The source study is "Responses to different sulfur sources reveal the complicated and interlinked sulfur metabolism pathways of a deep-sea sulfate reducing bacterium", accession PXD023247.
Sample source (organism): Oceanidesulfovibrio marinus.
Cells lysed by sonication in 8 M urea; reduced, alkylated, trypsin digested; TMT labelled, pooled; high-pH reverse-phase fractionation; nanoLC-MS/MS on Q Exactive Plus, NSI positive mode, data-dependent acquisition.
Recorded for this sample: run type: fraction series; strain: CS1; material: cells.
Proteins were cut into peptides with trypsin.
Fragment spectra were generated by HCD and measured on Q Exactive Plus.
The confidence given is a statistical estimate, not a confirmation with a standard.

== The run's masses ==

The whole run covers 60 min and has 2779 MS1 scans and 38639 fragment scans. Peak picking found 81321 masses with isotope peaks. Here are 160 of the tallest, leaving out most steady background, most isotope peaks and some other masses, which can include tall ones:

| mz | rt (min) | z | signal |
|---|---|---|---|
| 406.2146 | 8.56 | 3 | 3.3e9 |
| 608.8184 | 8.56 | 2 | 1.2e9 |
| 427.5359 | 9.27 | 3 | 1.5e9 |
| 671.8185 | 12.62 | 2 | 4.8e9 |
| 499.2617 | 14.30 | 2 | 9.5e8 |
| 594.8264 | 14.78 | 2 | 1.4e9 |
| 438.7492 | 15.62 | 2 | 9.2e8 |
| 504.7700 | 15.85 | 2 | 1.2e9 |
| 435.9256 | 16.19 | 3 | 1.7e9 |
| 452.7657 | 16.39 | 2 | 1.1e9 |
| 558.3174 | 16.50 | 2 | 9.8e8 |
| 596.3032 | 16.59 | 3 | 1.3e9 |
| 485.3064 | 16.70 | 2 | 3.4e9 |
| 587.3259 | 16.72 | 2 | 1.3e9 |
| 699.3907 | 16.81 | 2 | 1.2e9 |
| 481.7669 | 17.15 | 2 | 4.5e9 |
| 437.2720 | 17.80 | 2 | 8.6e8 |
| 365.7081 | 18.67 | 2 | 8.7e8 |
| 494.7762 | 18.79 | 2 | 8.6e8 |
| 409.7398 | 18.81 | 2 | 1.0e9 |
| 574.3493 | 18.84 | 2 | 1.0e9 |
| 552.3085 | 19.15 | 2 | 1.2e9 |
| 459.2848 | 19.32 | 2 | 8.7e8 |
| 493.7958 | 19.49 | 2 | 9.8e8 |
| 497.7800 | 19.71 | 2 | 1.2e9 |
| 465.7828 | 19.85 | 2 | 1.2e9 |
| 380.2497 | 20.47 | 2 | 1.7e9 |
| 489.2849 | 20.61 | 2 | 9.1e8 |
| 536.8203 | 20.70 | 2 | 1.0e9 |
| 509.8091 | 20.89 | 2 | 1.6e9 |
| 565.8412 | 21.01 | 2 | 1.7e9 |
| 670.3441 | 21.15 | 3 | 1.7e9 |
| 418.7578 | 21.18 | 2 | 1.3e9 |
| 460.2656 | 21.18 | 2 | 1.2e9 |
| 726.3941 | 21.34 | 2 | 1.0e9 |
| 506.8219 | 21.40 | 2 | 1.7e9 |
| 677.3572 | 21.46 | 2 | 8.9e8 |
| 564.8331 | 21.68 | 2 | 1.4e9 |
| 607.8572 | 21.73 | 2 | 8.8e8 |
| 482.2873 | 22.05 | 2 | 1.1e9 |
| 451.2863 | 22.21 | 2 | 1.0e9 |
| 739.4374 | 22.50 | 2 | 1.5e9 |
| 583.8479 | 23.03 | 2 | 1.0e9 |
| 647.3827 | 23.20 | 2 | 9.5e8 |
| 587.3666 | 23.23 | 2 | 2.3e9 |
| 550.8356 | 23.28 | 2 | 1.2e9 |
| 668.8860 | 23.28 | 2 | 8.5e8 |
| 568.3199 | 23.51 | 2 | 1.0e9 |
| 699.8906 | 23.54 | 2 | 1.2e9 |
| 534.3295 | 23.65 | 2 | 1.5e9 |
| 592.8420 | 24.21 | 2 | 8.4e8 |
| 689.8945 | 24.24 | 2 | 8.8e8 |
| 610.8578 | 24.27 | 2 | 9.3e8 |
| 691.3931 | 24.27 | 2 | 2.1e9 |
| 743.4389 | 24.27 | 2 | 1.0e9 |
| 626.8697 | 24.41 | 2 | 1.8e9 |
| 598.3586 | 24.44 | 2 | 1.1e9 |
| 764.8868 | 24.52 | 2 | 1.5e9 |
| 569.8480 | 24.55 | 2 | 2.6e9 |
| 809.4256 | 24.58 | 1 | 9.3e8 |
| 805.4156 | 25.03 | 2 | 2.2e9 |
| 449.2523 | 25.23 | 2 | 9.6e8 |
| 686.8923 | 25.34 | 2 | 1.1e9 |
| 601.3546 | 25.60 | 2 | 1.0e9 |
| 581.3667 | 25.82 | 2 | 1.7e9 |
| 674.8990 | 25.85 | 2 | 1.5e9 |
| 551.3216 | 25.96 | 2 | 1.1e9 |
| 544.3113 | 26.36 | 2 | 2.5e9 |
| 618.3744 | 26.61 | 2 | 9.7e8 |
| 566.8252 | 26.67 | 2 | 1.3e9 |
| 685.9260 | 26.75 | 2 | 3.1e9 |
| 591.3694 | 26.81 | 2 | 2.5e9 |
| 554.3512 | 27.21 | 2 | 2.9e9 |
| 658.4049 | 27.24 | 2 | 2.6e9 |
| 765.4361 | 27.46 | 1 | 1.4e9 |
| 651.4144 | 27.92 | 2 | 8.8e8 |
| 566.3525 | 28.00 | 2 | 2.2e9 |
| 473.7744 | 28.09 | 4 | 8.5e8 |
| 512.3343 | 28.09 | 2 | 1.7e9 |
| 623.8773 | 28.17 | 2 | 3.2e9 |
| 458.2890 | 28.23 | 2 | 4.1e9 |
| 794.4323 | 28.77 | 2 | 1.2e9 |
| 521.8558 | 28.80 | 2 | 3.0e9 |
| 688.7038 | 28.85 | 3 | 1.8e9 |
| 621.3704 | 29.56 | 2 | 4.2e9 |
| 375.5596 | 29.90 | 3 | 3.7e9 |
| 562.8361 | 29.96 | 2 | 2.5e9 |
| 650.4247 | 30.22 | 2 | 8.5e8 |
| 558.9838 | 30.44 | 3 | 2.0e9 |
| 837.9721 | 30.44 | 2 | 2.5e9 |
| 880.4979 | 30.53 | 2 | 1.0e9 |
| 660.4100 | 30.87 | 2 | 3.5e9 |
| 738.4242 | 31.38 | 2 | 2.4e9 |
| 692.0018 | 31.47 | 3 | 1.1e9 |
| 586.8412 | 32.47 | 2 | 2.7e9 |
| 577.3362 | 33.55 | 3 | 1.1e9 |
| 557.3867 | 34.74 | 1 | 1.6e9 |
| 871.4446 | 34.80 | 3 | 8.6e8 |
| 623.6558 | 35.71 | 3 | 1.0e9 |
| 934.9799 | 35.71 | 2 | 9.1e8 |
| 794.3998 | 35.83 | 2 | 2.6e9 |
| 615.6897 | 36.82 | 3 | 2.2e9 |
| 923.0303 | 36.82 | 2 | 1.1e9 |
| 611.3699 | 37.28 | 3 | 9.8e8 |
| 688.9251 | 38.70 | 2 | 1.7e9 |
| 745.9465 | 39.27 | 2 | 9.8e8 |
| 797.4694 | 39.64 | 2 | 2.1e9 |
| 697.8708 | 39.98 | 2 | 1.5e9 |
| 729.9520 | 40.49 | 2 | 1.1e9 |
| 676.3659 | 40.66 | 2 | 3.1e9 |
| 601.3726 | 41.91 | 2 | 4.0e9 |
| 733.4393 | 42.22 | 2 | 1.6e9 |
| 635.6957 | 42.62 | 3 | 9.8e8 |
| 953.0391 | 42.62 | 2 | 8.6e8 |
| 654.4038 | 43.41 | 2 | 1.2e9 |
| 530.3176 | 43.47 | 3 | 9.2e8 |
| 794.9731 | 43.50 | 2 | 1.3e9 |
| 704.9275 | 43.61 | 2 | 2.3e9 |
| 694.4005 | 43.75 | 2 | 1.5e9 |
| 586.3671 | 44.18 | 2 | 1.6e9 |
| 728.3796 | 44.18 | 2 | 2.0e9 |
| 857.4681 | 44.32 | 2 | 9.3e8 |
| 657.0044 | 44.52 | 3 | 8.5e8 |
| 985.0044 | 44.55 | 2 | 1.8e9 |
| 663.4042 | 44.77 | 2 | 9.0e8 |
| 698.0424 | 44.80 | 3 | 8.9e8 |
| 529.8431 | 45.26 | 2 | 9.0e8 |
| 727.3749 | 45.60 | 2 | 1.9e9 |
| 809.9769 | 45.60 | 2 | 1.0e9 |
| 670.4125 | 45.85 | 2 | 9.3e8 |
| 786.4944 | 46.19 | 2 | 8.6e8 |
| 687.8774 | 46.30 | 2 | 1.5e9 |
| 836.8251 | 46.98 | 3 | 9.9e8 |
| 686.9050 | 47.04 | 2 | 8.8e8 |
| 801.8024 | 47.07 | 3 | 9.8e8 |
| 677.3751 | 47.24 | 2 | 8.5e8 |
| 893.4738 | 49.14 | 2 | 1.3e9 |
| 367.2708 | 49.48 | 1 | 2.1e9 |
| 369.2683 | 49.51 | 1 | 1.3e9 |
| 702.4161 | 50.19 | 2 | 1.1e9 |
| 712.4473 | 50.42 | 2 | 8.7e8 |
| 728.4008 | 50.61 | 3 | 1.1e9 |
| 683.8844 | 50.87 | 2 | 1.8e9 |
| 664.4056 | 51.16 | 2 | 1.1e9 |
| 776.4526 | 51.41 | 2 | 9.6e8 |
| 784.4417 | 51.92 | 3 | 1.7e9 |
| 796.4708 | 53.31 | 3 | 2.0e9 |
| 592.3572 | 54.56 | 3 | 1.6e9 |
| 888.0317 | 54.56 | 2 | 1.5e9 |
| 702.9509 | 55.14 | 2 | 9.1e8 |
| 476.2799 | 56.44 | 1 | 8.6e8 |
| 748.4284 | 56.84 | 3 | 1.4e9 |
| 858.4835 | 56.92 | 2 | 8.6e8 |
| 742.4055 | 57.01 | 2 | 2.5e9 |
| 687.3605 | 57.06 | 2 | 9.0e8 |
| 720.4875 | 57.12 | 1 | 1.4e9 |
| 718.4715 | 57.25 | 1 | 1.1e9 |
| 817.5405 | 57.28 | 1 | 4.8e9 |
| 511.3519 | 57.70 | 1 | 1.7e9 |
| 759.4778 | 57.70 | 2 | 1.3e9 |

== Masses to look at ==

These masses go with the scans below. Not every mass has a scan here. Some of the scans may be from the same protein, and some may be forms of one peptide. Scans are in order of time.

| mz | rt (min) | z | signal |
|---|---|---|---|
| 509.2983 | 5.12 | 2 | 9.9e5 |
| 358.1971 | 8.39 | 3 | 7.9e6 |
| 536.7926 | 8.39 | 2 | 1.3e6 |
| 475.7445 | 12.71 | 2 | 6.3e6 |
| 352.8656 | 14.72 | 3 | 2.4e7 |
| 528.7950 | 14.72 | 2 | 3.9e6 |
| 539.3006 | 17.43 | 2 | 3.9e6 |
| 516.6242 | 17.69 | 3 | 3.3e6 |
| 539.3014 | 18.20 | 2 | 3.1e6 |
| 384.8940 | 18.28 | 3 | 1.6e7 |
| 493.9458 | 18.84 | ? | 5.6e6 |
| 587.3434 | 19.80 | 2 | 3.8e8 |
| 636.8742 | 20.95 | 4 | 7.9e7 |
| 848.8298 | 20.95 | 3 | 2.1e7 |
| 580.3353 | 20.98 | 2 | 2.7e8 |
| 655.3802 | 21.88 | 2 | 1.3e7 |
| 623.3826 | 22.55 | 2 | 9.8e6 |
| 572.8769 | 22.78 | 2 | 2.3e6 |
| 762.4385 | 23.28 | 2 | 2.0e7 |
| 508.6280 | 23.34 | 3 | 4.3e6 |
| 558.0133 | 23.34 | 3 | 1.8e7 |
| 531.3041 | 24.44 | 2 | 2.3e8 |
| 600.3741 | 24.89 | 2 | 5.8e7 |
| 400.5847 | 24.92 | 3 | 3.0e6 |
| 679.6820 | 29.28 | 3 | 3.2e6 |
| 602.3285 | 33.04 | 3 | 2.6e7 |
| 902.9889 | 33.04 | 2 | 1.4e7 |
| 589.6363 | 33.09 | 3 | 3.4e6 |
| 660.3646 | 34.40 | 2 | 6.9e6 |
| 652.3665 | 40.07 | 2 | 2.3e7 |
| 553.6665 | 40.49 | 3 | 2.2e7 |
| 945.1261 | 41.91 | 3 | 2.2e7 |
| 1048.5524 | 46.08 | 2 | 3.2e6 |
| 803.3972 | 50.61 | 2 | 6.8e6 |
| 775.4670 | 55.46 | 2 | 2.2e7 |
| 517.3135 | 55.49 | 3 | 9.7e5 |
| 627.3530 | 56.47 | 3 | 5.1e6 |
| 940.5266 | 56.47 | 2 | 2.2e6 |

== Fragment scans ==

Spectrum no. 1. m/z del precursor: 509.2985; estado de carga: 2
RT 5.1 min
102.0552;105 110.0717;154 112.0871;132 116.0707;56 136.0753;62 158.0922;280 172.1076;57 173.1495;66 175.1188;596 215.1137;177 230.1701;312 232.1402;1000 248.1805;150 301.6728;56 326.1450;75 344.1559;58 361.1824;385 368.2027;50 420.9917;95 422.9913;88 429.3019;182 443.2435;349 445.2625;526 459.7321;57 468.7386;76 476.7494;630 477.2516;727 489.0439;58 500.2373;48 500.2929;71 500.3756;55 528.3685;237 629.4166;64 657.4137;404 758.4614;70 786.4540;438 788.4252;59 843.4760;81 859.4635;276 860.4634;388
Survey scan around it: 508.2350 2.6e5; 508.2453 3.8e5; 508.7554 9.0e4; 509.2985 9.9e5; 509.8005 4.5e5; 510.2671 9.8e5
Ranking:
* (tmt)-KAVEEGR - 35%
* K(tmt)AVEEGR - 15%
* other - 50%
The doubt is over which residue is modified.
From: Arginine--tRNA ligase (argS, A0ABX6NAA8), if the peptide is right
Fragment matches, taking the likeliest candidate: y1 = 175.1188, y2 = 232.1402, y3 = 361.1824, b2 = 429.3019, b3 = 528.3685, b4 = 657.4137, b5 = 786.4540, b6 = 843.4760, y1-17 = 158.0922, y2-17 = 215.1137, y3-17 = 344.1559, a3 = 500.3756, a4 = 629.4166, a5 = 758.4614, precursor-18^2 = 500.2929, immonium E = 102.0552, immonium R-17 = 112.0871, intact tag = 230.1701

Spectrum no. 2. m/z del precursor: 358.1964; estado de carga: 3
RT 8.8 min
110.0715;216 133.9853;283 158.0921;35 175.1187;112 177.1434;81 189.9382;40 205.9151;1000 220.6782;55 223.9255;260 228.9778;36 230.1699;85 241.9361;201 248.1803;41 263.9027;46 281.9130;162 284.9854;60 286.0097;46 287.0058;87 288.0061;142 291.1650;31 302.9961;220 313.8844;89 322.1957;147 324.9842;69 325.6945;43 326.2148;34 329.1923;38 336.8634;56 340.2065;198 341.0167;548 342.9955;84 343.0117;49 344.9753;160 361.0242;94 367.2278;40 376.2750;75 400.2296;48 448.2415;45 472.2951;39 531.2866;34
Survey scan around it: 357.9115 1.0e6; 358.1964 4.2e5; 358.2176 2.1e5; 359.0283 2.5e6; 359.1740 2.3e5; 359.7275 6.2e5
Ranking:
* (tmt)-M(ox)ALEAHR - 85%
* other - 15%
From: D-alanine--D-alanine ligase (ddl, A0A6P1ZBZ4)
Fragment matches: y1 = 175.1187, b2 = 448.2415, y1-17 = 158.0921, precursor-64^3 = 336.8634, immonium H = 110.0715, intact tag = 230.1699

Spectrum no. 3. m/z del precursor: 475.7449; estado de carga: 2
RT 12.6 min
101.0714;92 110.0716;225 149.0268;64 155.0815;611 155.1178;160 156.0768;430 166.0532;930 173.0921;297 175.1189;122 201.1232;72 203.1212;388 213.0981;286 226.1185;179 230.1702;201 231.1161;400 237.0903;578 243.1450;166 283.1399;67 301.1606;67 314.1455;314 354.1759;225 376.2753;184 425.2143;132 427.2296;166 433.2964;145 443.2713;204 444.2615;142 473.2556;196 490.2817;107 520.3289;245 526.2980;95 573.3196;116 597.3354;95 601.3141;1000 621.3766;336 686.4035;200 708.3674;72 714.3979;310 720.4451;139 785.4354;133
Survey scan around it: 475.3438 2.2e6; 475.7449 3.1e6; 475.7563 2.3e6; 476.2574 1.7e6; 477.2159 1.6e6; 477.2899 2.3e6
Ranking:
* (tmt)-GGEQIAM(ox) - 98%
From: Arginine--tRNA ligase (argS, A0ABX6NAA8)
Fragment matches: y1 = 166.0532, y2 = 237.0903, b3 = 473.2556, b4 = 601.3141, b5 = 714.3979, b6 = 785.4354, y2-64 = 173.0921, a4 = 573.3196, a5 = 686.4035, immonium Q = 101.0714, intact tag = 230.1702

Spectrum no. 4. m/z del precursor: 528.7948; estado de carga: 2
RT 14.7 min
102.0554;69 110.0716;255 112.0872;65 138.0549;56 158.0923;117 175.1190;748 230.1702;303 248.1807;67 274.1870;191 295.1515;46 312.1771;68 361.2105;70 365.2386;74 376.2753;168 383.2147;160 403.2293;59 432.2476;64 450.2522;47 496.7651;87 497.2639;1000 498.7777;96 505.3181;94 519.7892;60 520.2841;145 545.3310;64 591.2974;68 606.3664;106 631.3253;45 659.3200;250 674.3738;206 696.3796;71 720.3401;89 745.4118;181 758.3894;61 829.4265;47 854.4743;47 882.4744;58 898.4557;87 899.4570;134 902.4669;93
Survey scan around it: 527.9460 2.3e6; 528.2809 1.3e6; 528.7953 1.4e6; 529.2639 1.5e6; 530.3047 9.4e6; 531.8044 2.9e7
Ranking:
* (tmt)-MALEAHR - 99%
From: D-alanine--D-alanine ligase (ddl, A0A6P1ZBZ4)
Fragment matches: y1 = 175.1190, y2 = 312.1771, y3 = 383.2147, y6 = 696.3796, b1 = 361.2105, b2 = 432.2476, b3 = 545.3310, b4 = 674.3738, b5 = 745.4118, b6 = 882.4744, y1-17 = 158.0923, y2-17 = 295.1515, a6 = 854.4743, precursor-18^2 = 519.7892, precursor-17^2 = 520.2841, immonium E = 102.0554, immonium H = 110.0716, immonium R-17 = 112.0872, intact tag = 230.1702

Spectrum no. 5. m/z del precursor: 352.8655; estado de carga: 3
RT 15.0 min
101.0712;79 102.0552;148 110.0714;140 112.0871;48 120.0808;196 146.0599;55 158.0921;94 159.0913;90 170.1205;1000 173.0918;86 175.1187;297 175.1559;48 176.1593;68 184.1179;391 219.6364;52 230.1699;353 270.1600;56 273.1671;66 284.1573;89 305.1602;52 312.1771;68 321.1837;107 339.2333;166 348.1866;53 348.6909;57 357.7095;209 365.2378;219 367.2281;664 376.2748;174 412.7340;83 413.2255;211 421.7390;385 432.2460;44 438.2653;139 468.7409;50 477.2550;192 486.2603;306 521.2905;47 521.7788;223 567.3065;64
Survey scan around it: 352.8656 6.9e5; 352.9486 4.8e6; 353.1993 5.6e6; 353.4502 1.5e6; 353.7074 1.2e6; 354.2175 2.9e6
The same neutral mass as scan 4, at another charge and at about the same time. Recurring here: that scan's b2, y1 and y2.
Ranking:
* (tmt)-MALEAHR - 75%
* other - 25%
From: D-alanine--D-alanine ligase (ddl, A0A6P1ZBZ4), if the peptide is right
Fragment matches: y1 = 175.1187, y2 = 312.1771, y6^2 = 348.6909, b2 = 432.2460, y1-17 = 158.0921, immonium E = 102.0552, immonium H = 110.0714, immonium R-17 = 112.0871, intact tag = 230.1699

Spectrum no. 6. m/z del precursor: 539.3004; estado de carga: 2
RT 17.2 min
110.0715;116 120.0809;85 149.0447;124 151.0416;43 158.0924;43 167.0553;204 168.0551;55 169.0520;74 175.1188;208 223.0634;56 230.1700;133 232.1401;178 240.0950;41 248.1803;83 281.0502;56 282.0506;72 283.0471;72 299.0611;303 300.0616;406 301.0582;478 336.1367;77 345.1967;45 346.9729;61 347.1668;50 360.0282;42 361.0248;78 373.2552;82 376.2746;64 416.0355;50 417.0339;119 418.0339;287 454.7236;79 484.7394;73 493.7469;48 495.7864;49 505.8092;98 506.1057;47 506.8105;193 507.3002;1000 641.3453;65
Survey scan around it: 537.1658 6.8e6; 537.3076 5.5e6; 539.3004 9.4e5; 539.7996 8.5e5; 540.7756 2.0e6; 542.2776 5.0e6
Ranking:
* (tmt)-GVGM(ox)DVVR - 90%
From: Chemotaxis protein CheA (E8L03_05850, A0ABX6ND03)
Fragment matches: y1 = 175.1188, y3 = 373.2552, y1-17 = 158.0924, b5-64 = 641.3453, precursor-64^2 = 507.3002, intact tag = 230.1700

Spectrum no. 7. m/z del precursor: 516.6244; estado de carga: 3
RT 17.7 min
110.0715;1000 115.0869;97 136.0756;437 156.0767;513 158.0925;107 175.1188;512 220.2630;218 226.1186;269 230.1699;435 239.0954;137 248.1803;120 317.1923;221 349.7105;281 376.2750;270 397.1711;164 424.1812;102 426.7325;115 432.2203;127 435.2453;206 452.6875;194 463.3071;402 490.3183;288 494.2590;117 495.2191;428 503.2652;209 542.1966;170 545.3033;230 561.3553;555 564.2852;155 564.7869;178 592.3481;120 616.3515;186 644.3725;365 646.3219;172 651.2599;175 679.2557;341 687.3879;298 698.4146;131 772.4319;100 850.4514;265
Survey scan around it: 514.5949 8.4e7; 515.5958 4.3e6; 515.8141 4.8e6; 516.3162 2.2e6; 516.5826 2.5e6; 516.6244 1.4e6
Ranking:
* (tmt)-ASDIAYHANK(tmt) - 99%
From: Arginine--tRNA ligase (argS, A0ABX6NAA8)
Fragment matches: y1 = 376.2750, y2 = 490.3183, y3 = 561.3553, y4 = 698.4146, y4^2 = 349.7105, b3 = 503.2652, b4 = 616.3515, b5 = 687.3879, b6 = 850.4514, b7^2 = 494.2590, immonium H = 110.0715, immonium Y = 136.0756, intact tag = 230.1699

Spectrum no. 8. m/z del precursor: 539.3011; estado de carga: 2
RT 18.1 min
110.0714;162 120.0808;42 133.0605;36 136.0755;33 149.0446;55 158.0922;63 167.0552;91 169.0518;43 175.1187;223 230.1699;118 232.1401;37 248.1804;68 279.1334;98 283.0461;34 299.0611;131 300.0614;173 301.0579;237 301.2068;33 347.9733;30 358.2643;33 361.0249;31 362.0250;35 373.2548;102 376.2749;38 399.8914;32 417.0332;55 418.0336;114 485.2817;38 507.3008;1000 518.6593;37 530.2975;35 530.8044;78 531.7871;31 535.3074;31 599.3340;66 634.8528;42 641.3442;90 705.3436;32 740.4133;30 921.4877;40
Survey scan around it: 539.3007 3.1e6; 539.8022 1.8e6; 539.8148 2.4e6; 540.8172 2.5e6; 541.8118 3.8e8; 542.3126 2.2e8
Ranking:
* (tmt)-GVGM(ox)DVVR - 90%
From: Chemotaxis protein CheA (E8L03_05850, A0ABX6ND03)
Fragment matches: y1 = 175.1187, y3 = 373.2548, b5 = 705.3436, y1-17 = 158.0922, b5-64 = 641.3442, b6-64 = 740.4133, a2 = 358.2643, precursor-64^2 = 507.3008, precursor-18^2 = 530.2975, intact tag = 230.1699

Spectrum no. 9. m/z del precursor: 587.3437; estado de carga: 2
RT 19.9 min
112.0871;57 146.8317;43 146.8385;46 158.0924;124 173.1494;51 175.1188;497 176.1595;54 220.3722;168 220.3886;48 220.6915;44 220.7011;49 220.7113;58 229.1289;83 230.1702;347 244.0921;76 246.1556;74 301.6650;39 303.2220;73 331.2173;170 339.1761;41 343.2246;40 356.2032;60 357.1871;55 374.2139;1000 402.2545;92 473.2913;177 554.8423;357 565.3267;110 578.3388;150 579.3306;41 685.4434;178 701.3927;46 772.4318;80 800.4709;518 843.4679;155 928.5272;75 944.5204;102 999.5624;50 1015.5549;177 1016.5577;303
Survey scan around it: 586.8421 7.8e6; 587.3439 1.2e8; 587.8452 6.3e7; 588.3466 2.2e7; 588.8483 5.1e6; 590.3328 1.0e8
Ranking:
* (tmt)-TAALVDQAR - 99%
From: Chemotaxis protein CheA (E8L03_05850, A0ABX6ND03)
Fragment matches: y1 = 175.1188, y2 = 246.1556, y3 = 374.2139, y6 = 701.3927, y7 = 772.4318, y8 = 843.4679, b1 = 331.2173, b2 = 402.2545, b3 = 473.2913, b5 = 685.4434, b6 = 800.4709, b7 = 928.5272, b8 = 999.5624, y1-17 = 158.0924, y2-17 = 229.1289, y3-18 = 356.2032, y3-17 = 357.1871, a1 = 303.2220, precursor-18^2 = 578.3388, DQ internal = 244.0921, immonium R-17 = 112.0871, intact tag = 230.1702

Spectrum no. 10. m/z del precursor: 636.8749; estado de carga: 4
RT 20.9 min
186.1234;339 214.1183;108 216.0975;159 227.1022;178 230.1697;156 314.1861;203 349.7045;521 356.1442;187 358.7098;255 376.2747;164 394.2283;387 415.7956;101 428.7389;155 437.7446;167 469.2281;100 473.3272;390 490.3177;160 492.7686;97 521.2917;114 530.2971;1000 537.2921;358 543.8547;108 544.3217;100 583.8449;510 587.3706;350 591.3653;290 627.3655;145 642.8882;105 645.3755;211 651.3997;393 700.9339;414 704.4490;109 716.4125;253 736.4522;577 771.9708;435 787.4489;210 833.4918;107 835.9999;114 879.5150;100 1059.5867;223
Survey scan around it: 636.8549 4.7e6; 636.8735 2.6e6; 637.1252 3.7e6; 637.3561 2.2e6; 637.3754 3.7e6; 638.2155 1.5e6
Ranking:
* (tmt)-AATATAASQAAVQSQQK(tmt)PK(tmt) - 99%
From: Chemotaxis protein CheA (E8L03_05850, A0ABX6ND03)
Fragment matches: y1 = 376.2747, y2 = 473.3272, y3^2 = 415.7956, y5^2 = 543.8547, y6^2 = 587.3706, y7^2 = 651.3997, y8^2 = 700.9339, y9^2 = 736.4522, y10^2 = 771.9708, y11^2 = 835.9999, y12^2 = 879.5150, b5 = 645.3755, b6 = 716.4125, b7 = 787.4489, y7-17^2 = 642.8882, b5-18 = 627.3655, SQ internal = 216.0975, intact tag = 230.1697

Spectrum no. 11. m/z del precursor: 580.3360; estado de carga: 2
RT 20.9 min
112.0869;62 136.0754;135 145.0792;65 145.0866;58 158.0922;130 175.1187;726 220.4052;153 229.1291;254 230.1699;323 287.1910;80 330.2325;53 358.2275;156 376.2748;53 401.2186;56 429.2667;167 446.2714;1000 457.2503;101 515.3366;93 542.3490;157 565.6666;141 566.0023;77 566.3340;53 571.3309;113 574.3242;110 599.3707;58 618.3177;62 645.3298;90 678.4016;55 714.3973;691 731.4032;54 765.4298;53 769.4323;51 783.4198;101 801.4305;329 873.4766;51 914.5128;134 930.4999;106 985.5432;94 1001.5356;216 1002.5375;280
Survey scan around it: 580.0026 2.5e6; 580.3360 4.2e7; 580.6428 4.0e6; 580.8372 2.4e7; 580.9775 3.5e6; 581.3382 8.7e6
Ranking:
* (tmt)-GAALGDSIAR - 99%
From: Arginine--tRNA ligase (argS, A0ABX6NAA8)
Fragment matches: y1 = 175.1187, y4 = 446.2714, y6 = 618.3177, y7 = 731.4032, y9 = 873.4766, b1 = 287.1910, b2 = 358.2275, b3 = 429.2667, b4 = 542.3490, b5 = 599.3707, b6 = 714.3973, b7 = 801.4305, b8 = 914.5128, b9 = 985.5432, y1-17 = 158.0922, y2-17 = 229.1291, b7-18 = 783.4198, a2 = 330.2325, precursor-18^2 = 571.3309, immonium R-17 = 112.0869, intact tag = 230.1699
Likely co-fragmented peptide: (tmt)-VVSYSTASASTPGQR (3+), giving y4 = 457.2503, b3 = 515.3366, y6 = 645.3298, b4 = 678.4016, b5 = 765.4298

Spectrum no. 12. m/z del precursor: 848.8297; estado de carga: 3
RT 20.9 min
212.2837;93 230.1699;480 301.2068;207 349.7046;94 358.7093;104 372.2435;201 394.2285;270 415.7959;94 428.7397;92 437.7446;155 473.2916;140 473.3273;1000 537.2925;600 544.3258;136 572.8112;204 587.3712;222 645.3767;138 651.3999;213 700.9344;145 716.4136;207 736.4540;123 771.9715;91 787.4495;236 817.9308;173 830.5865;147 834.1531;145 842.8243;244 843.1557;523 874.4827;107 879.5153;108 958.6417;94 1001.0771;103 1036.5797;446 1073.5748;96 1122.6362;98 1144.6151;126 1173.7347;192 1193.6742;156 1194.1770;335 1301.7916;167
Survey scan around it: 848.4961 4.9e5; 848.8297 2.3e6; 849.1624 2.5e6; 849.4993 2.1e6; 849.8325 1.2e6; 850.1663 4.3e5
The same neutral mass as scan 10, in a different charge state and at about the same time. Shared peaks include that scan's y2, y3^2, y6^2, y7^2, y8^2, y9^2, y10^2 and y12^2.
Ranking:
* (tmt)-AATATAASQAAVQSQQK(tmt)PK(tmt) - 99%
From: Chemotaxis protein CheA (E8L03_05850, A0ABX6ND03)
Fragment matches: y2 = 473.3273, y3 = 830.5865, y3^2 = 415.7959, y4 = 958.6417, y6 = 1173.7347, y6^2 = 587.3712, y7 = 1301.7916, y7^2 = 651.3999, y8^2 = 700.9344, y9^2 = 736.4540, y10^2 = 771.9715, y12^2 = 879.5153, y15^2 = 1001.0771, y18^2 = 1122.6362, b1 = 301.2068, b2 = 372.2435, b3 = 473.2916, b4 = 544.3258, b5 = 645.3767, b6 = 716.4136, b7 = 787.4495, b8 = 874.4827, b10 = 1073.5748, b11 = 1144.6151, b17^2 = 1036.5797, precursor-18^3 = 842.8243, precursor-17^3 = 843.1557, intact tag = 230.1699

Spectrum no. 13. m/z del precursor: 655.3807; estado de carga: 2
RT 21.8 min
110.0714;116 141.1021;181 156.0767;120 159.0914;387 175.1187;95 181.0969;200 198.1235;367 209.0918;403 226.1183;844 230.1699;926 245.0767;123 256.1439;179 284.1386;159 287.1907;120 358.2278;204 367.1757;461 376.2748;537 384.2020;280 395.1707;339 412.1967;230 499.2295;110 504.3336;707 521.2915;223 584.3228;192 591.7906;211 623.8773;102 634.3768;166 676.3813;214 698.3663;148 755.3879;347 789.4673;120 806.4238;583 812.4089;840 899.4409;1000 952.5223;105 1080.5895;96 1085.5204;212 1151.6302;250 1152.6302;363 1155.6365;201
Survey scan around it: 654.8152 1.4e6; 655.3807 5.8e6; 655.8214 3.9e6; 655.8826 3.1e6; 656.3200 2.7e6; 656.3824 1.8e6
Ranking:
* (tmt)-GAYLGDQK(tmt) - 99%
From: Chemotaxis protein CheA (E8L03_05850, A0ABX6ND03)
Fragment matches: y1 = 376.2748, y2 = 504.3336, y4 = 676.3813, y5 = 789.4673, y6 = 952.5223, b1 = 287.1907, b2 = 358.2278, b3 = 521.2915, b4 = 634.3768, b6 = 806.4238, intact tag = 230.1699

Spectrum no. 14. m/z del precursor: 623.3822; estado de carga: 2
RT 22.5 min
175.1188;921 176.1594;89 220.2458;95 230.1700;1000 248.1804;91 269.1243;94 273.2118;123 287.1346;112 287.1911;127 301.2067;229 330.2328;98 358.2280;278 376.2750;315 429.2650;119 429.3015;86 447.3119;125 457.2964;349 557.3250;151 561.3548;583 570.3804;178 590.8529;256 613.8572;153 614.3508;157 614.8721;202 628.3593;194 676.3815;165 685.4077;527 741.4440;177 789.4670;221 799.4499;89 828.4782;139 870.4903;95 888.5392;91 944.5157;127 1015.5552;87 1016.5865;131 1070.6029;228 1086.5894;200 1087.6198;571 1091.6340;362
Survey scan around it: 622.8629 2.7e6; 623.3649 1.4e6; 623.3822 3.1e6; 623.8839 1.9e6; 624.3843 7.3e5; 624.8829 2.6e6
Ranking:
* (tmt)-GAVLDNAK(tmt) - 99%
From: ATP-grasp domain-containing protein (E8L03_03710, A0ABX6NLV3)
Fragment matches: y1 = 376.2750, y2 = 447.3119, y3 = 561.3548, y4 = 676.3815, y5 = 789.4670, y6 = 888.5392, b1 = 287.1911, b2 = 358.2280, b3 = 457.2964, b4 = 570.3804, b5 = 685.4077, b6 = 799.4499, b7 = 870.4903, a2 = 330.2328, a3 = 429.3015, precursor-17^2 = 614.8721, intact tag = 230.1700
Likely co-fragmented peptide: (tmt)-AQQALSLER (2+), giving y1 = 175.1188, b2 = 429.2650, b3 = 557.3250, b4 = 628.3593, b5 = 741.4440, b6 = 828.4782, y8 = 944.5157, b8 = 1070.6029

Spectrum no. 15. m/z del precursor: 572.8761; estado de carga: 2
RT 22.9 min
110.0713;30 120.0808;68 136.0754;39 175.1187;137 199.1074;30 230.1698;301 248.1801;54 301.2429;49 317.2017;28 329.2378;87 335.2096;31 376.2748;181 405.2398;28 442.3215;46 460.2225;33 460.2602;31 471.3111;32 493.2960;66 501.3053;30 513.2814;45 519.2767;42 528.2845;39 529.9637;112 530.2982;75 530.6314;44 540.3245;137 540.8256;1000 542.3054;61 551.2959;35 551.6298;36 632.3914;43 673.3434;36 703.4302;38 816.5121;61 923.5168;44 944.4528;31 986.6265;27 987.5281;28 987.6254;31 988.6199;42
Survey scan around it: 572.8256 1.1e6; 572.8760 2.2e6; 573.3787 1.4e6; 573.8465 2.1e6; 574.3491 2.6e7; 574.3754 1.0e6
Ranking:
* (tmt)-VLAGQAK(tmt) - 98%
From: Arginine--tRNA ligase (argS, A0ABX6NAA8)
Fragment matches: y1 = 376.2748, y4 = 632.3914, y5 = 703.4302, y6 = 816.5121, b1 = 329.2378, b2 = 442.3215, a1 = 301.2429, intact tag = 230.1698

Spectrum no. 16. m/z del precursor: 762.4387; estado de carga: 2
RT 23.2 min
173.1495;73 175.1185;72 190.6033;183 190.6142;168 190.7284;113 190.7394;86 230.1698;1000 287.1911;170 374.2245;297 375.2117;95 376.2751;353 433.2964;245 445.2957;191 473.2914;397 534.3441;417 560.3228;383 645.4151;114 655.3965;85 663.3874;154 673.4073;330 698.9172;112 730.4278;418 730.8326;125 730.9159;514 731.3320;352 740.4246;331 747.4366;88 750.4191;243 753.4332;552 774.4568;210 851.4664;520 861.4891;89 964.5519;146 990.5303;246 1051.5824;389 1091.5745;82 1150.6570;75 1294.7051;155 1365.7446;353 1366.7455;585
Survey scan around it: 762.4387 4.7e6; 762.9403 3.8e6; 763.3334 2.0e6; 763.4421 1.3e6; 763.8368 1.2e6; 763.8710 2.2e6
Ranking:
* (tmt)-GSVSITSETGK(tmt) - 99%
From: Chemotaxis protein CheA (E8L03_05850, A0ABX6ND03)
Fragment matches: y1 = 376.2751, y2 = 433.2964, y3 = 534.3441, y4 = 663.3874, y5 = 750.4191, y6 = 851.4664, y7 = 964.5519, y8 = 1051.5824, y9 = 1150.6570, b1 = 287.1911, b2 = 374.2245, b3 = 473.2914, b4 = 560.3228, b5 = 673.4073, b6 = 774.4568, b7 = 861.4891, b8 = 990.5303, b9 = 1091.5745, b5-18 = 655.3965, a3 = 445.2957, a5 = 645.4151, precursor-18^2 = 753.4332, intact tag = 230.1698

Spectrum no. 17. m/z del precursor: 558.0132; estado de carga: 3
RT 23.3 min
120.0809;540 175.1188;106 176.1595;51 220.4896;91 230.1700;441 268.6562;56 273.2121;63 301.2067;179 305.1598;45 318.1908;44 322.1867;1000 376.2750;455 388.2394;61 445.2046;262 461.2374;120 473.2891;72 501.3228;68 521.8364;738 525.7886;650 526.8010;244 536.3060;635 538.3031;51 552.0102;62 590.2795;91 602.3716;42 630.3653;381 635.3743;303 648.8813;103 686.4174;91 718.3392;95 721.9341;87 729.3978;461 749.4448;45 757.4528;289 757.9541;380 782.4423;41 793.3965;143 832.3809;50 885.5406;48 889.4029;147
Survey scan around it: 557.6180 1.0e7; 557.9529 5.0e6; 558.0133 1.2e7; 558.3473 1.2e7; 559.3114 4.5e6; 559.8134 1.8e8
Ranking:
* (tmt)-ASLEPPK(tmt)DK(tmt) - 99%
From: Arginine--tRNA ligase (argS, A0ABX6NAA8)
Fragment matches: y1 = 376.2750, y5^2 = 521.8364, y8^2 = 686.4174, b1 = 301.2067, b2 = 388.2394, b3 = 501.3228, b4 = 630.3653, b8^2 = 648.8813, y2-18 = 473.2891, a1 = 273.2121, a4 = 602.3716, precursor-18^3 = 552.0102, intact tag = 230.1700

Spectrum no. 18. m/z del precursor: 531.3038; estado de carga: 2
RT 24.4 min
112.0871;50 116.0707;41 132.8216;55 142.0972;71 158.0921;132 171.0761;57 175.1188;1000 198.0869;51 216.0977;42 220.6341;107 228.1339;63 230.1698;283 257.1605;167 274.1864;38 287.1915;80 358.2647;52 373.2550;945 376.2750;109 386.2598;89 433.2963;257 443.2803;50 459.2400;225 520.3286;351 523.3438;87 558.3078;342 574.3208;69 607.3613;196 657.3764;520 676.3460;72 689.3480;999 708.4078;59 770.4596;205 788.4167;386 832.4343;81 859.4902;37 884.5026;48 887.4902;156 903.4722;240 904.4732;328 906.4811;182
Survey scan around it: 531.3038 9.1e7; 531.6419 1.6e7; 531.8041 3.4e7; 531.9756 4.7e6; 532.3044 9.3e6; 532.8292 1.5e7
Compared with scan 8, this peptide measures about 15.99 Da lighter. The peaks in common include scan 8's y1 and y3. Moved by the same mass: scan 8's b5 to 689.3480.
Ranking:
* (tmt)-GVGMDVVR - 99%
From: Chemotaxis protein CheA (E8L03_05850, A0ABX6ND03)
Fragment matches: y1 = 175.1188, y2 = 274.1864, y3 = 373.2550, y6 = 676.3460, b1 = 287.1915, b2 = 386.2598, b3 = 443.2803, b4 = 574.3208, b5 = 689.3480, b6 = 788.4167, b7 = 887.4902, y1-17 = 158.0921, y2-17 = 257.1605, a2 = 358.2647, a7 = 859.4902, immonium R-17 = 112.0871, intact tag = 230.1698

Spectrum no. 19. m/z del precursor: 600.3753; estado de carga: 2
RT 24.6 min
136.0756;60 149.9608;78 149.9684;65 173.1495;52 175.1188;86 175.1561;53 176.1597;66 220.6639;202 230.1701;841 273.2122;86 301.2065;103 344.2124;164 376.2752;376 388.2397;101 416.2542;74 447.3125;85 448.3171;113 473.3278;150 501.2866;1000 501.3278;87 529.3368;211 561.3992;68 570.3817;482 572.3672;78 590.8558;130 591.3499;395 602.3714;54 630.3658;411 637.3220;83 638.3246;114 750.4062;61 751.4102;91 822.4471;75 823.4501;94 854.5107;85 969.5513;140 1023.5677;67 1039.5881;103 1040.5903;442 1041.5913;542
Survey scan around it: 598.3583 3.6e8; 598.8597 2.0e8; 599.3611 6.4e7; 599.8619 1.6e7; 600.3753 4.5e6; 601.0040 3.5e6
Against scan 17, this peptide measures about 472.28 Da lighter. The peaks in common include that scan's b1, b2, b3, b4 and y1.
Ranking:
* (tmt)-ASLEPPK(tmt) - 99%
From: Arginine--tRNA ligase (argS, A0ABX6NAA8)
Fragment matches: y1 = 376.2752, y2 = 473.3278, y3 = 570.3817, b1 = 301.2065, b2 = 388.2397, b3 = 501.3278, b4 = 630.3658, a1 = 273.2122, a4 = 602.3714, intact tag = 230.1701

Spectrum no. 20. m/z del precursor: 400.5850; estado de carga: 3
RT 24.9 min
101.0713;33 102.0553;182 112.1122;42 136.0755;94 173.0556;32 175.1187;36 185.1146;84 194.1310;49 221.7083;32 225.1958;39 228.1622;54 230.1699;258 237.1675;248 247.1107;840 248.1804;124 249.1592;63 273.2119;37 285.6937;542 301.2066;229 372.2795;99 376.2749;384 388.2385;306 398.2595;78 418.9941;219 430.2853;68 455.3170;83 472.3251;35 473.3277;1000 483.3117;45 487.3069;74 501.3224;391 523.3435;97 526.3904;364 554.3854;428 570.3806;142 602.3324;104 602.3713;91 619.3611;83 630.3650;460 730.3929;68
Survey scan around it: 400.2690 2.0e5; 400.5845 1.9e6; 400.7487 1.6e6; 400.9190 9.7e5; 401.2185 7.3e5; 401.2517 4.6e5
The same neutral mass as scan 19, in a different charge state and at about the same time. Shared peaks include scan 19's b1, b2, b3, b4, y1, y2 and y3.
Ranking:
* (tmt)-ASLEPPK(tmt) - 98%
From: Arginine--tRNA ligase (argS, A0ABX6NAA8)
Fragment matches: y1 = 376.2749, y2 = 473.3277, y2^2 = 237.1675, y3 = 570.3806, y3^2 = 285.6937, b1 = 301.2066, b2 = 388.2385, b3 = 501.3224, b4 = 630.3650, y2-18 = 455.3170, b3-18 = 483.3117, a1 = 273.2119, a4 = 602.3713, immonium E = 102.0553, intact tag = 230.1699

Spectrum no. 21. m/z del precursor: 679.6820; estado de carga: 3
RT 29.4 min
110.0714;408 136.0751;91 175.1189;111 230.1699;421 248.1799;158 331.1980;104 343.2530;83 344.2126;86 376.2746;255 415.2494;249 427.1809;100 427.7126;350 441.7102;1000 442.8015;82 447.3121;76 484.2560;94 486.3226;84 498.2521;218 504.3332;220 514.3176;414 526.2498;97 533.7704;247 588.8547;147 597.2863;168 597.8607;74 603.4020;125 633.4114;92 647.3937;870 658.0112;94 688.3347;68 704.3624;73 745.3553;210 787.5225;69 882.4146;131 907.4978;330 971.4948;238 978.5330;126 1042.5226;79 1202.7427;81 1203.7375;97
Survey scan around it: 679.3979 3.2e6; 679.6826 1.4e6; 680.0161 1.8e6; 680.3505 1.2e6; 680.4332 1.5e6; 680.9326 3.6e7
Ranking:
* (tmt)-VDEN(deam)GHIAPIEVNPM(ox)R - 70%
* other - 30%
From: ATP-grasp domain-containing protein (E8L03_03710, A0ABX6NLV3), if the peptide is right
Fragment matches: y1 = 175.1189, y8 = 971.4948, y9 = 1042.5226, b4 = 688.3347, b5 = 745.3553, b6 = 882.4146, b6^2 = 441.7102, b7^2 = 498.2521, b8^2 = 533.7704, y8-64 = 907.4978, y9-64 = 978.5330, immonium H = 110.0714, intact tag = 230.1699

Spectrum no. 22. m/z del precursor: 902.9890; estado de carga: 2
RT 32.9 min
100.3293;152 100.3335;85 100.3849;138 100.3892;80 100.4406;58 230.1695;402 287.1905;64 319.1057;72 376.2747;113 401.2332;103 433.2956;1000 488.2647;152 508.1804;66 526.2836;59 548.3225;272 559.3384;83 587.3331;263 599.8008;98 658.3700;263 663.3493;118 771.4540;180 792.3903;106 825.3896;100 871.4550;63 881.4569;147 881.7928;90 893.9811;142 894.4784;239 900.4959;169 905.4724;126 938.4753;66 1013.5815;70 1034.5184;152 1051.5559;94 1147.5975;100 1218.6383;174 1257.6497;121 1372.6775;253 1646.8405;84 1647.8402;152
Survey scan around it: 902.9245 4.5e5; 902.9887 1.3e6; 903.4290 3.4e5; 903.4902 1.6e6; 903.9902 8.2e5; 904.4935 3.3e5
Ranking:
* (tmt)-GNSVAIEIEDDGK(tmt) - 99%
From: Chemotaxis protein CheA (E8L03_05850, A0ABX6ND03)
Fragment matches: y1 = 376.2747, y2 = 433.2956, y3 = 548.3225, y4 = 663.3493, y5 = 792.3903, y6 = 905.4724, y7 = 1034.5184, y8 = 1147.5975, y9 = 1218.6383, b1 = 287.1905, b2 = 401.2332, b3 = 488.2647, b4 = 587.3331, b5 = 658.3700, b6 = 771.4540, b7 = 900.4959, b8 = 1013.5815, b10 = 1257.6497, b11 = 1372.6775, a4 = 559.3384, precursor-18^2 = 893.9811, precursor-17^2 = 894.4784, intact tag = 230.1695

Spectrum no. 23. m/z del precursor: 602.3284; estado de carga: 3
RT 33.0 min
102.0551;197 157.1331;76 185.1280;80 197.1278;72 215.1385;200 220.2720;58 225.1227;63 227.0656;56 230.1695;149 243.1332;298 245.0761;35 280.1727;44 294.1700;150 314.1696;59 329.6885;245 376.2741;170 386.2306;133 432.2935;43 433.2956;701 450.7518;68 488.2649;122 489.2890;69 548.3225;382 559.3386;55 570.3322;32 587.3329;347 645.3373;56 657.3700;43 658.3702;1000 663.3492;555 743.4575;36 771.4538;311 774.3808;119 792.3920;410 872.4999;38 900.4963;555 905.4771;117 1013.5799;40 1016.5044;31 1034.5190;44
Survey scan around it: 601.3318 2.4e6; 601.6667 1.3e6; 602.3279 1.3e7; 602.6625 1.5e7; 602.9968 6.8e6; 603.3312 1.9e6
Same neutral mass as scan 22, at another charge and at about the same time. Recurring here: that scan's b8, y1, y2, y3, y4, y5, y6 and y7.
Ranking:
* (tmt)-GNSVAIEIEDDGK(tmt) - 99%
From: Chemotaxis protein CheA (E8L03_05850, A0ABX6ND03)
Fragment matches: y1 = 376.2741, y2 = 433.2956, y3 = 548.3225, y4 = 663.3492, y5 = 792.3920, y6 = 905.4771, y7 = 1034.5190, b3 = 488.2649, b4 = 587.3329, b5 = 658.3702, b6 = 771.4538, b7 = 900.4963, b8 = 1013.5799, y4-18 = 645.3373, y5-18 = 774.3808, y7-18 = 1016.5044, a4 = 559.3386, a6 = 743.4575, a7 = 872.4999, AI-28 internal = 157.1331, AI internal = 185.1280, IE-28 internal = 215.1385, IE-18 internal = 225.1227, ED-18 internal = 227.0656, IE internal = 243.1332, ED internal = 245.0761, AIE internal = 314.1696, immonium E = 102.0551, intact tag = 230.1695

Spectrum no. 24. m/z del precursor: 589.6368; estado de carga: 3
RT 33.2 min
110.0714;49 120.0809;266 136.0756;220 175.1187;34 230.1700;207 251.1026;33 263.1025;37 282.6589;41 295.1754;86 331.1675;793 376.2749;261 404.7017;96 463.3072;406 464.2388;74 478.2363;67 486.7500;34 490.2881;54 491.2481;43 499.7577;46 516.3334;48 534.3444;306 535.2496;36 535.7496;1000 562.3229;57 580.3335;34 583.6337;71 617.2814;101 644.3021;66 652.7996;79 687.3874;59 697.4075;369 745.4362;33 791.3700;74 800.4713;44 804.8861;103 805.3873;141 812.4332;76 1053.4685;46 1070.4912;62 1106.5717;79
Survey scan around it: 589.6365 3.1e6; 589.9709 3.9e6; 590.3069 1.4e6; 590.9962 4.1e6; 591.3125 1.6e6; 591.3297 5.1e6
Ranking:
* (tmt)-RC(cam)DFFDYASK(tmt) - 99%
From: D-alanine--D-alanine ligase (ddl, A0A6P1ZBZ4)
Fragment matches: y1 = 376.2749, y2 = 463.3072, y3 = 534.3444, y4 = 697.4075, y5 = 812.4332, y7 = 1106.5717, b3^2 = 331.1675, b4^2 = 404.7017, b5^2 = 478.2363, b6 = 1070.4912, b6^2 = 535.7496, b7^2 = 617.2814, b8^2 = 652.7996, y3-18 = 516.3334, b3-17 = 644.3021, b4-17 = 791.3700, b6-17 = 1053.4685, precursor-18^3 = 583.6337, DF internal = 263.1025, immonium F = 120.0809, immonium Y = 136.0756, intact tag = 230.1700

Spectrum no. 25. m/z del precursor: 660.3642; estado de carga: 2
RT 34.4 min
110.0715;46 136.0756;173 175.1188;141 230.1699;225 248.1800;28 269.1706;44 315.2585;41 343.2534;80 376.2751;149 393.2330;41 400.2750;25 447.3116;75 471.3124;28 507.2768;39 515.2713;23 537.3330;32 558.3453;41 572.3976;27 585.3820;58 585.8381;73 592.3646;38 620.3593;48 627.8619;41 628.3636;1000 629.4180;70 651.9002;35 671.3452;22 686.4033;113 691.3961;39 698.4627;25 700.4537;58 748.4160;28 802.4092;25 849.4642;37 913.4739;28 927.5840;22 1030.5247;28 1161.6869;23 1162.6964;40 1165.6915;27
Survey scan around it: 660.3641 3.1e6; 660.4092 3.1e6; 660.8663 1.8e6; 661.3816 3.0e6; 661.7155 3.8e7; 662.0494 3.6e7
Ranking:
* (tmt)-LIELGM(ox)QDR - 90%
From: D-alanine--D-alanine ligase (ddl, A0A6P1ZBZ4)
Fragment matches: y1 = 175.1188, b1 = 343.2534, b3 = 585.3820, b4 = 698.4627, y6-64 = 671.3452, y8-64 = 913.4739, a1 = 315.2585, precursor-64^2 = 628.3636, intact tag = 230.1699
Likely co-fragmented peptide: (tmt)-YNLAGPVK(tmt) (2+), giving y1 = 376.2751, b2 = 507.2768, y3 = 572.3976, b3 = 620.3593, y4 = 629.4180, b4 = 691.3961, y5 = 700.4537, b5 = 748.4160, y7 = 927.5840

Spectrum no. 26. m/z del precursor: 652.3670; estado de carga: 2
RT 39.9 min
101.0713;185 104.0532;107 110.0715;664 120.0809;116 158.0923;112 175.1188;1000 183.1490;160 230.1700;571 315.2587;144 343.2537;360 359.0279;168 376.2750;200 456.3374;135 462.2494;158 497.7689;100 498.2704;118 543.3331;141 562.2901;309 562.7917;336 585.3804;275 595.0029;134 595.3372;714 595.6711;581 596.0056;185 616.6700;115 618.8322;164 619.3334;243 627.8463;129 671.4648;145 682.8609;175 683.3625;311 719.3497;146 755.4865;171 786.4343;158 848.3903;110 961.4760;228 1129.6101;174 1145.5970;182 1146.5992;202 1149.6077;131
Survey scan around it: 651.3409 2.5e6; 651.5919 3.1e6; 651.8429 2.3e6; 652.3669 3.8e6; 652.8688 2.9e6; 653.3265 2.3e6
Relative to scan 25, this peptide measures about 15.99 Da lighter. The peaks in common include scan 25's b1, b3 and y1.
Ranking:
* (tmt)-LIELGMQDR - 99%
From: D-alanine--D-alanine ligase (ddl, A0A6P1ZBZ4)
Fragment matches: y1 = 175.1188, y6 = 719.3497, y7 = 848.3903, y8 = 961.4760, b1 = 343.2537, b2 = 456.3374, b3 = 585.3804, b5 = 755.4865, b8 = 1129.6101, y1-17 = 158.0923, a1 = 315.2587, immonium Q = 101.0713, immonium M = 104.0532, intact tag = 230.1700

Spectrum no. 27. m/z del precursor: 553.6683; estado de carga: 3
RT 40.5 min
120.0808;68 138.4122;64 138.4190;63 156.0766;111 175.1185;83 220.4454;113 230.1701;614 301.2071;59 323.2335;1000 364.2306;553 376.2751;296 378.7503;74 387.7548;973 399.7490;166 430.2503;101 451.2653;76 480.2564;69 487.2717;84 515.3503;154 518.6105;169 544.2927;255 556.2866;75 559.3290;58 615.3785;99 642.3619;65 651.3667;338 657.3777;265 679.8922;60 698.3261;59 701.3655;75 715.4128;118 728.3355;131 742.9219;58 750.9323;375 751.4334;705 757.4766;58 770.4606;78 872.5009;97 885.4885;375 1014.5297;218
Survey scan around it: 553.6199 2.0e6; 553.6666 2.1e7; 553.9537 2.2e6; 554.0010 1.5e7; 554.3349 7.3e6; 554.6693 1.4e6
Ranking:
* (tmt)-AENILDELRK(tmt) - 99%
From: Chemotaxis protein CheA (E8L03_05850, A0ABX6ND03)
Fragment matches: y1 = 376.2751, y3^2 = 323.2335, y4^2 = 387.7548, y8^2 = 615.3785, y9^2 = 679.8922, b1 = 301.2071, b2 = 430.2503, b3 = 544.2927, b4 = 657.3777, b5 = 770.4606, b6 = 885.4885, b7 = 1014.5297, b9^2 = 642.3619, y2-17 = 515.3503, y4-17 = 757.4766, y4-18^2 = 378.7503, y5-17 = 872.5009, intact tag = 230.1701

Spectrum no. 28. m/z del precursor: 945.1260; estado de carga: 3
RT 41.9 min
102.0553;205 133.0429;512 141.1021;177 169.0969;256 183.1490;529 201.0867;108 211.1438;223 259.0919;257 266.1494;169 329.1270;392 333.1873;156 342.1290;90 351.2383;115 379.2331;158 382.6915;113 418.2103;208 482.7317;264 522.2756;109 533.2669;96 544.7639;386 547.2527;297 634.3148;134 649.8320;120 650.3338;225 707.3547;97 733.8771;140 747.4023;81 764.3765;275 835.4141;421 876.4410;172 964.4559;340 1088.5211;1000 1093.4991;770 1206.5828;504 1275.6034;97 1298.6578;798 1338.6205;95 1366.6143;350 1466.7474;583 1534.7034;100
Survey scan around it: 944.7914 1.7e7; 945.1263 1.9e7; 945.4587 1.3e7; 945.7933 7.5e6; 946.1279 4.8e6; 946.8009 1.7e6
Ranking:
* (tmt)-YEQGGAEELC(cam)PAPIPDELTAETGR via the M+1 peak - 99%
From: D-alanine--D-alanine ligase (ddl, A0A6P1ZBZ4)
Fragment matches: y3 = 333.1873, y5 = 533.2669, y6 = 634.3148, y7 = 747.4023, y8 = 876.4410, y10 = 1088.5211, y10^2 = 544.7639, y12 = 1298.6578, y12^2 = 649.8320, y14 = 1466.7474, y14^2 = 733.8771, b2 = 522.2756, b3 = 650.3338, b4 = 707.3547, b5 = 764.3765, b6 = 835.4141, b7 = 964.4559, b8 = 1093.4991, b9 = 1206.5828, b10 = 1366.6143, b12 = 1534.7034, a10 = 1338.6205, PA-28 internal = 141.1021, PA internal = 169.0969, PI-28 internal = 183.1490, AE internal = 201.0867, PI internal = 211.1438, EE internal = 259.0919, PAP internal = 266.1494, C(cam)PA internal = 329.1270, PDE internal = 342.1290, PAPI internal = 379.2331, immonium E = 102.0553, immonium C(cam) = 133.0429

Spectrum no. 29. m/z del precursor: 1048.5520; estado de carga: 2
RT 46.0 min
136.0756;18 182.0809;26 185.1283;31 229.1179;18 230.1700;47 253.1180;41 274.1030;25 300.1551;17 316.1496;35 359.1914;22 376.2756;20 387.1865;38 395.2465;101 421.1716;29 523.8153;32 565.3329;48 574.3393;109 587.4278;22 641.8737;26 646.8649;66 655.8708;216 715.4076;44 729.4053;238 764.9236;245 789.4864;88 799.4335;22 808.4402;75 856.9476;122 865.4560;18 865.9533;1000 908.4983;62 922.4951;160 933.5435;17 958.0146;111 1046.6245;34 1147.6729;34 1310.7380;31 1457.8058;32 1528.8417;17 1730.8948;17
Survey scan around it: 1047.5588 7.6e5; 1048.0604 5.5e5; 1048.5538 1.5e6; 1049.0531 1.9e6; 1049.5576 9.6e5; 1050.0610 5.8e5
Ranking:
* (tmt)-K(tmt)SDGSLTYFASDIAY - 99%
From: Arginine--tRNA ligase (argS, A0ABX6NAA8)
Fragment matches: y1 = 182.0809, y2 = 253.1180, b1 = 587.4278, b3 = 789.4864, b5 = 933.5435, b6 = 1046.6245, b7 = 1147.6729, b7^2 = 574.3393, b8 = 1310.7380, b8^2 = 655.8708, b9 = 1457.8058, b9^2 = 729.4053, b10 = 1528.8417, b10^2 = 764.9236, b11^2 = 808.4402, b12 = 1730.8948, b12^2 = 865.9533, b13^2 = 922.4951, b14^2 = 958.0146, b7-18^2 = 565.3329, b8-18^2 = 646.8649, b11-18^2 = 799.4335, b12-18^2 = 856.9476, IA internal = 185.1283, DI internal = 229.1179, ASD internal = 274.1030, DIA internal = 300.1551, SDI internal = 316.1496, GSLT internal = 359.1914, ASDI internal = 387.1865, FASD internal = 421.1716, immonium Y = 136.0756, intact tag = 230.1700

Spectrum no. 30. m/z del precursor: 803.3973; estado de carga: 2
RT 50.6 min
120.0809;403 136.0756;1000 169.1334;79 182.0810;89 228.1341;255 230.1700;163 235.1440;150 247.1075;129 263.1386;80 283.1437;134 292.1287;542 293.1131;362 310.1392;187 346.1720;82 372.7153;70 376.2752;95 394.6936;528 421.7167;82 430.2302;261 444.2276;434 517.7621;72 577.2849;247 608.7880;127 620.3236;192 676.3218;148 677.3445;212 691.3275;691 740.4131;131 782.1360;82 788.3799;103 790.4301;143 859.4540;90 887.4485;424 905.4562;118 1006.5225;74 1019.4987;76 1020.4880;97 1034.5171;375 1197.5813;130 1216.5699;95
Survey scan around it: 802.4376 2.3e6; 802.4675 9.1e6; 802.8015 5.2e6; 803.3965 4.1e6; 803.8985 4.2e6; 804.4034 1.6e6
Ranking:
* (tmt)-TMDNPVFYVQY - 99%
From: Arginine--tRNA ligase (argS, A0ABX6NAA8)
Fragment matches: y1 = 182.0810, y2 = 310.1392, b3 = 577.2849, b4 = 691.3275, b5 = 788.3799, b6 = 887.4485, b7 = 1034.5171, b8 = 1197.5813, y2-18 = 292.1287, y2-17 = 293.1131, a6 = 859.4540, a7 = 1006.5225, VQ internal = 228.1341, YV-28 internal = 235.1440, YV internal = 263.1386, immonium F = 120.0809, immonium Y = 136.0756, intact tag = 230.1700

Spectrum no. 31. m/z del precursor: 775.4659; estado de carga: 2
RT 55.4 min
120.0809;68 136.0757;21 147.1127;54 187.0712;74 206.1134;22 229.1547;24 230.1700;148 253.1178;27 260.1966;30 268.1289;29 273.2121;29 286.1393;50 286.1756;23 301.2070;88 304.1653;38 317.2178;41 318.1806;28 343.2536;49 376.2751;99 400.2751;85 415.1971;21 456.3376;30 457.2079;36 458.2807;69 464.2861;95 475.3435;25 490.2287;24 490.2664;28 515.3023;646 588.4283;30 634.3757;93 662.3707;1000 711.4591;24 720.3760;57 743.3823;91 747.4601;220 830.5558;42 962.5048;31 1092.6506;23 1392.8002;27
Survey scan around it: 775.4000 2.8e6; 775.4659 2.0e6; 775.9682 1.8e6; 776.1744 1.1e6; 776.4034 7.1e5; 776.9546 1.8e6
Ranking:
* (tmt)-LDFDLELVK(tmt) - 99%
From: Arginine--tRNA ligase (argS, A0ABX6NAA8)
Fragment matches: y1 = 376.2751, y2 = 475.3435, y3 = 588.4283, y5 = 830.5558, y7 = 1092.6506, b1 = 343.2536, b2 = 458.2807, b4 = 720.3760, b6 = 962.5048, y6-18^2 = 464.2861, immonium F = 120.0809, intact tag = 230.1700

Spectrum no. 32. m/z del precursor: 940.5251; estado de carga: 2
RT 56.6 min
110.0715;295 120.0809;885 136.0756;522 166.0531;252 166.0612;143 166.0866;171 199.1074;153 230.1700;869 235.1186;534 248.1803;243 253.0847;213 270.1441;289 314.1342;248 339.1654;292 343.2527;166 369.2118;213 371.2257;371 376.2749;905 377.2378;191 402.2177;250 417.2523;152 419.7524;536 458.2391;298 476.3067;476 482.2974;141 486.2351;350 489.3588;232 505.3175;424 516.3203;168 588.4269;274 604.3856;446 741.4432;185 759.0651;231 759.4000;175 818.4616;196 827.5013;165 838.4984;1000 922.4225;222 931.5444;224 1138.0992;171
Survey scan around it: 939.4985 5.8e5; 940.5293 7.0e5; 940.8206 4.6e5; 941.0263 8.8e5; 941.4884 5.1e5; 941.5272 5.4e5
Ranking:
* (tmt)-GDYIEDIAADVLK(tmt) - 90%
From: Arginine--tRNA ligase (argS, A0ABX6NAA8)
Fragment matches: y1 = 376.2749, y2 = 489.3588, y3 = 588.4269, b2 = 402.2177, immonium Y = 136.0756, intact tag = 230.1700

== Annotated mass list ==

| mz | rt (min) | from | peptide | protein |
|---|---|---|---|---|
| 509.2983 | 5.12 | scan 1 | (tmt)-KAVEEGR (only a guess) | argS, if the peptide is right |
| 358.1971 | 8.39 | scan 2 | (tmt)-M(ox)ALEAHR | ddl |
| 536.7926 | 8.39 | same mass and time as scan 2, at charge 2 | (tmt)-M(ox)ALEAHR | ddl |
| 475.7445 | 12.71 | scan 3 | (tmt)-GGEQIAM(ox) | argS |
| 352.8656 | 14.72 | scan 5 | (tmt)-MALEAHR (uncertain) | ddl, if the peptide is right |
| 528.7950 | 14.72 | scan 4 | (tmt)-MALEAHR | ddl |
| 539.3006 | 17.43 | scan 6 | (tmt)-GVGM(ox)DVVR | Chemotaxis protein CheA (A0ABX6ND03) |
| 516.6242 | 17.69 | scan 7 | (tmt)-ASDIAYHANK(tmt) | argS |
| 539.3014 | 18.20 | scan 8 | (tmt)-GVGM(ox)DVVR | Chemotaxis protein CheA (A0ABX6ND03) |
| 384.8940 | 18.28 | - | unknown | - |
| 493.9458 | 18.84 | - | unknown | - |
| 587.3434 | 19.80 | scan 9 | (tmt)-TAALVDQAR | Chemotaxis protein CheA (A0ABX6ND03) |
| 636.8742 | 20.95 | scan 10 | (tmt)-AATATAASQAAVQSQQK(tmt)PK(tmt) | Chemotaxis protein CheA (A0ABX6ND03) |
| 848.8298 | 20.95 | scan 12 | (tmt)-AATATAASQAAVQSQQK(tmt)PK(tmt) | Chemotaxis protein CheA (A0ABX6ND03) |
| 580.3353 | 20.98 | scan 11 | (tmt)-GAALGDSIAR | argS |
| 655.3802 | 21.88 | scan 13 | (tmt)-GAYLGDQK(tmt) | Chemotaxis protein CheA (A0ABX6ND03) |
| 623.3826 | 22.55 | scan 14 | (tmt)-GAVLDNAK(tmt) | ATP-grasp domain-containing protein (A0ABX6NLV3) |
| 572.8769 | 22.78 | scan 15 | (tmt)-VLAGQAK(tmt) | argS |
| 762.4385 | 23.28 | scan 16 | (tmt)-GSVSITSETGK(tmt) | Chemotaxis protein CheA (A0ABX6ND03) |
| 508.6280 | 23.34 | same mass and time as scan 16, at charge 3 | (tmt)-GSVSITSETGK(tmt) | Chemotaxis protein CheA (A0ABX6ND03) |
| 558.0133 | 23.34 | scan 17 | (tmt)-ASLEPPK(tmt)DK(tmt) | argS |
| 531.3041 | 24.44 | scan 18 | (tmt)-GVGMDVVR | Chemotaxis protein CheA (A0ABX6ND03) |
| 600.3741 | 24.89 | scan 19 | (tmt)-ASLEPPK(tmt) | argS |
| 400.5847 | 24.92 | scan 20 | (tmt)-ASLEPPK(tmt) | argS |
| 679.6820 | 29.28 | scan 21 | (tmt)-VDEN(deam)GHIAPIEVNPM(ox)R (uncertain) | ATP-grasp domain-containing protein (A0ABX6NLV3), if the peptide is right |
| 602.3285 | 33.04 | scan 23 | (tmt)-GNSVAIEIEDDGK(tmt) | Chemotaxis protein CheA (A0ABX6ND03) |
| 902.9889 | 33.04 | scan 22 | (tmt)-GNSVAIEIEDDGK(tmt) | Chemotaxis protein CheA (A0ABX6ND03) |
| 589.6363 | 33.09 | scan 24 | (tmt)-RC(cam)DFFDYASK(tmt) | ddl |
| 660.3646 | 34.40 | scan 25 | (tmt)-LIELGM(ox)QDR | ddl |
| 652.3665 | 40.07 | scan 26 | (tmt)-LIELGMQDR | ddl |
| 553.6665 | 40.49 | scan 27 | (tmt)-AENILDELRK(tmt) | Chemotaxis protein CheA (A0ABX6ND03) |
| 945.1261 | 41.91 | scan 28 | (tmt)-YEQGGAEELC(cam)PAPIPDELTAETGR via the M+1 peak | ddl |
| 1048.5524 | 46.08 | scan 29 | (tmt)-K(tmt)SDGSLTYFASDIAY | argS |
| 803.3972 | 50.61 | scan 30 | (tmt)-TMDNPVFYVQY | argS |
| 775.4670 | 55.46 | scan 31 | (tmt)-LDFDLELVK(tmt) | argS |
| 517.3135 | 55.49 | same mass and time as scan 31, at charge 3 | (tmt)-LDFDLELVK(tmt) | argS |
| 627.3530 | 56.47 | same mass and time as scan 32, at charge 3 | (tmt)-GDYIEDIAADVLK(tmt) | argS |
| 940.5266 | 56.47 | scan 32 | (tmt)-GDYIEDIAADVLK(tmt) | argS |

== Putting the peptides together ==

- Scans 2, 4, 24, 25, 26 and 28: 4 peptides of D-alanine--D-alanine ligase (ddl, A0A6P1ZBZ4). These scans cover residues 198-238 and 292-300 of its 301 residues. Scan 5 may belong here too.
- Scans 3, 7, 11, 15, 17, 19, 20, 29, 30, 31 and 32: 10 peptides of Arginine--tRNA ligase (argS, A0ABX6NAA8). These scans cover residues 26-34, 46-52, 137-146, 196-208, 307-325, 375-381, 416-424 and 427-437 of its 559 residues. Scan 1 may belong here too.
- Scans 6, 8, 9, 10, 12, 13, 16, 18, 22, 23 and 27: 7 peptides of Chemotaxis protein CheA (E8L03_05850, A0ABX6ND03). These scans cover residues 71-80, 437-445, 573-591, 751-763, 815-822, 830-840 and 953-960 of its 991 residues.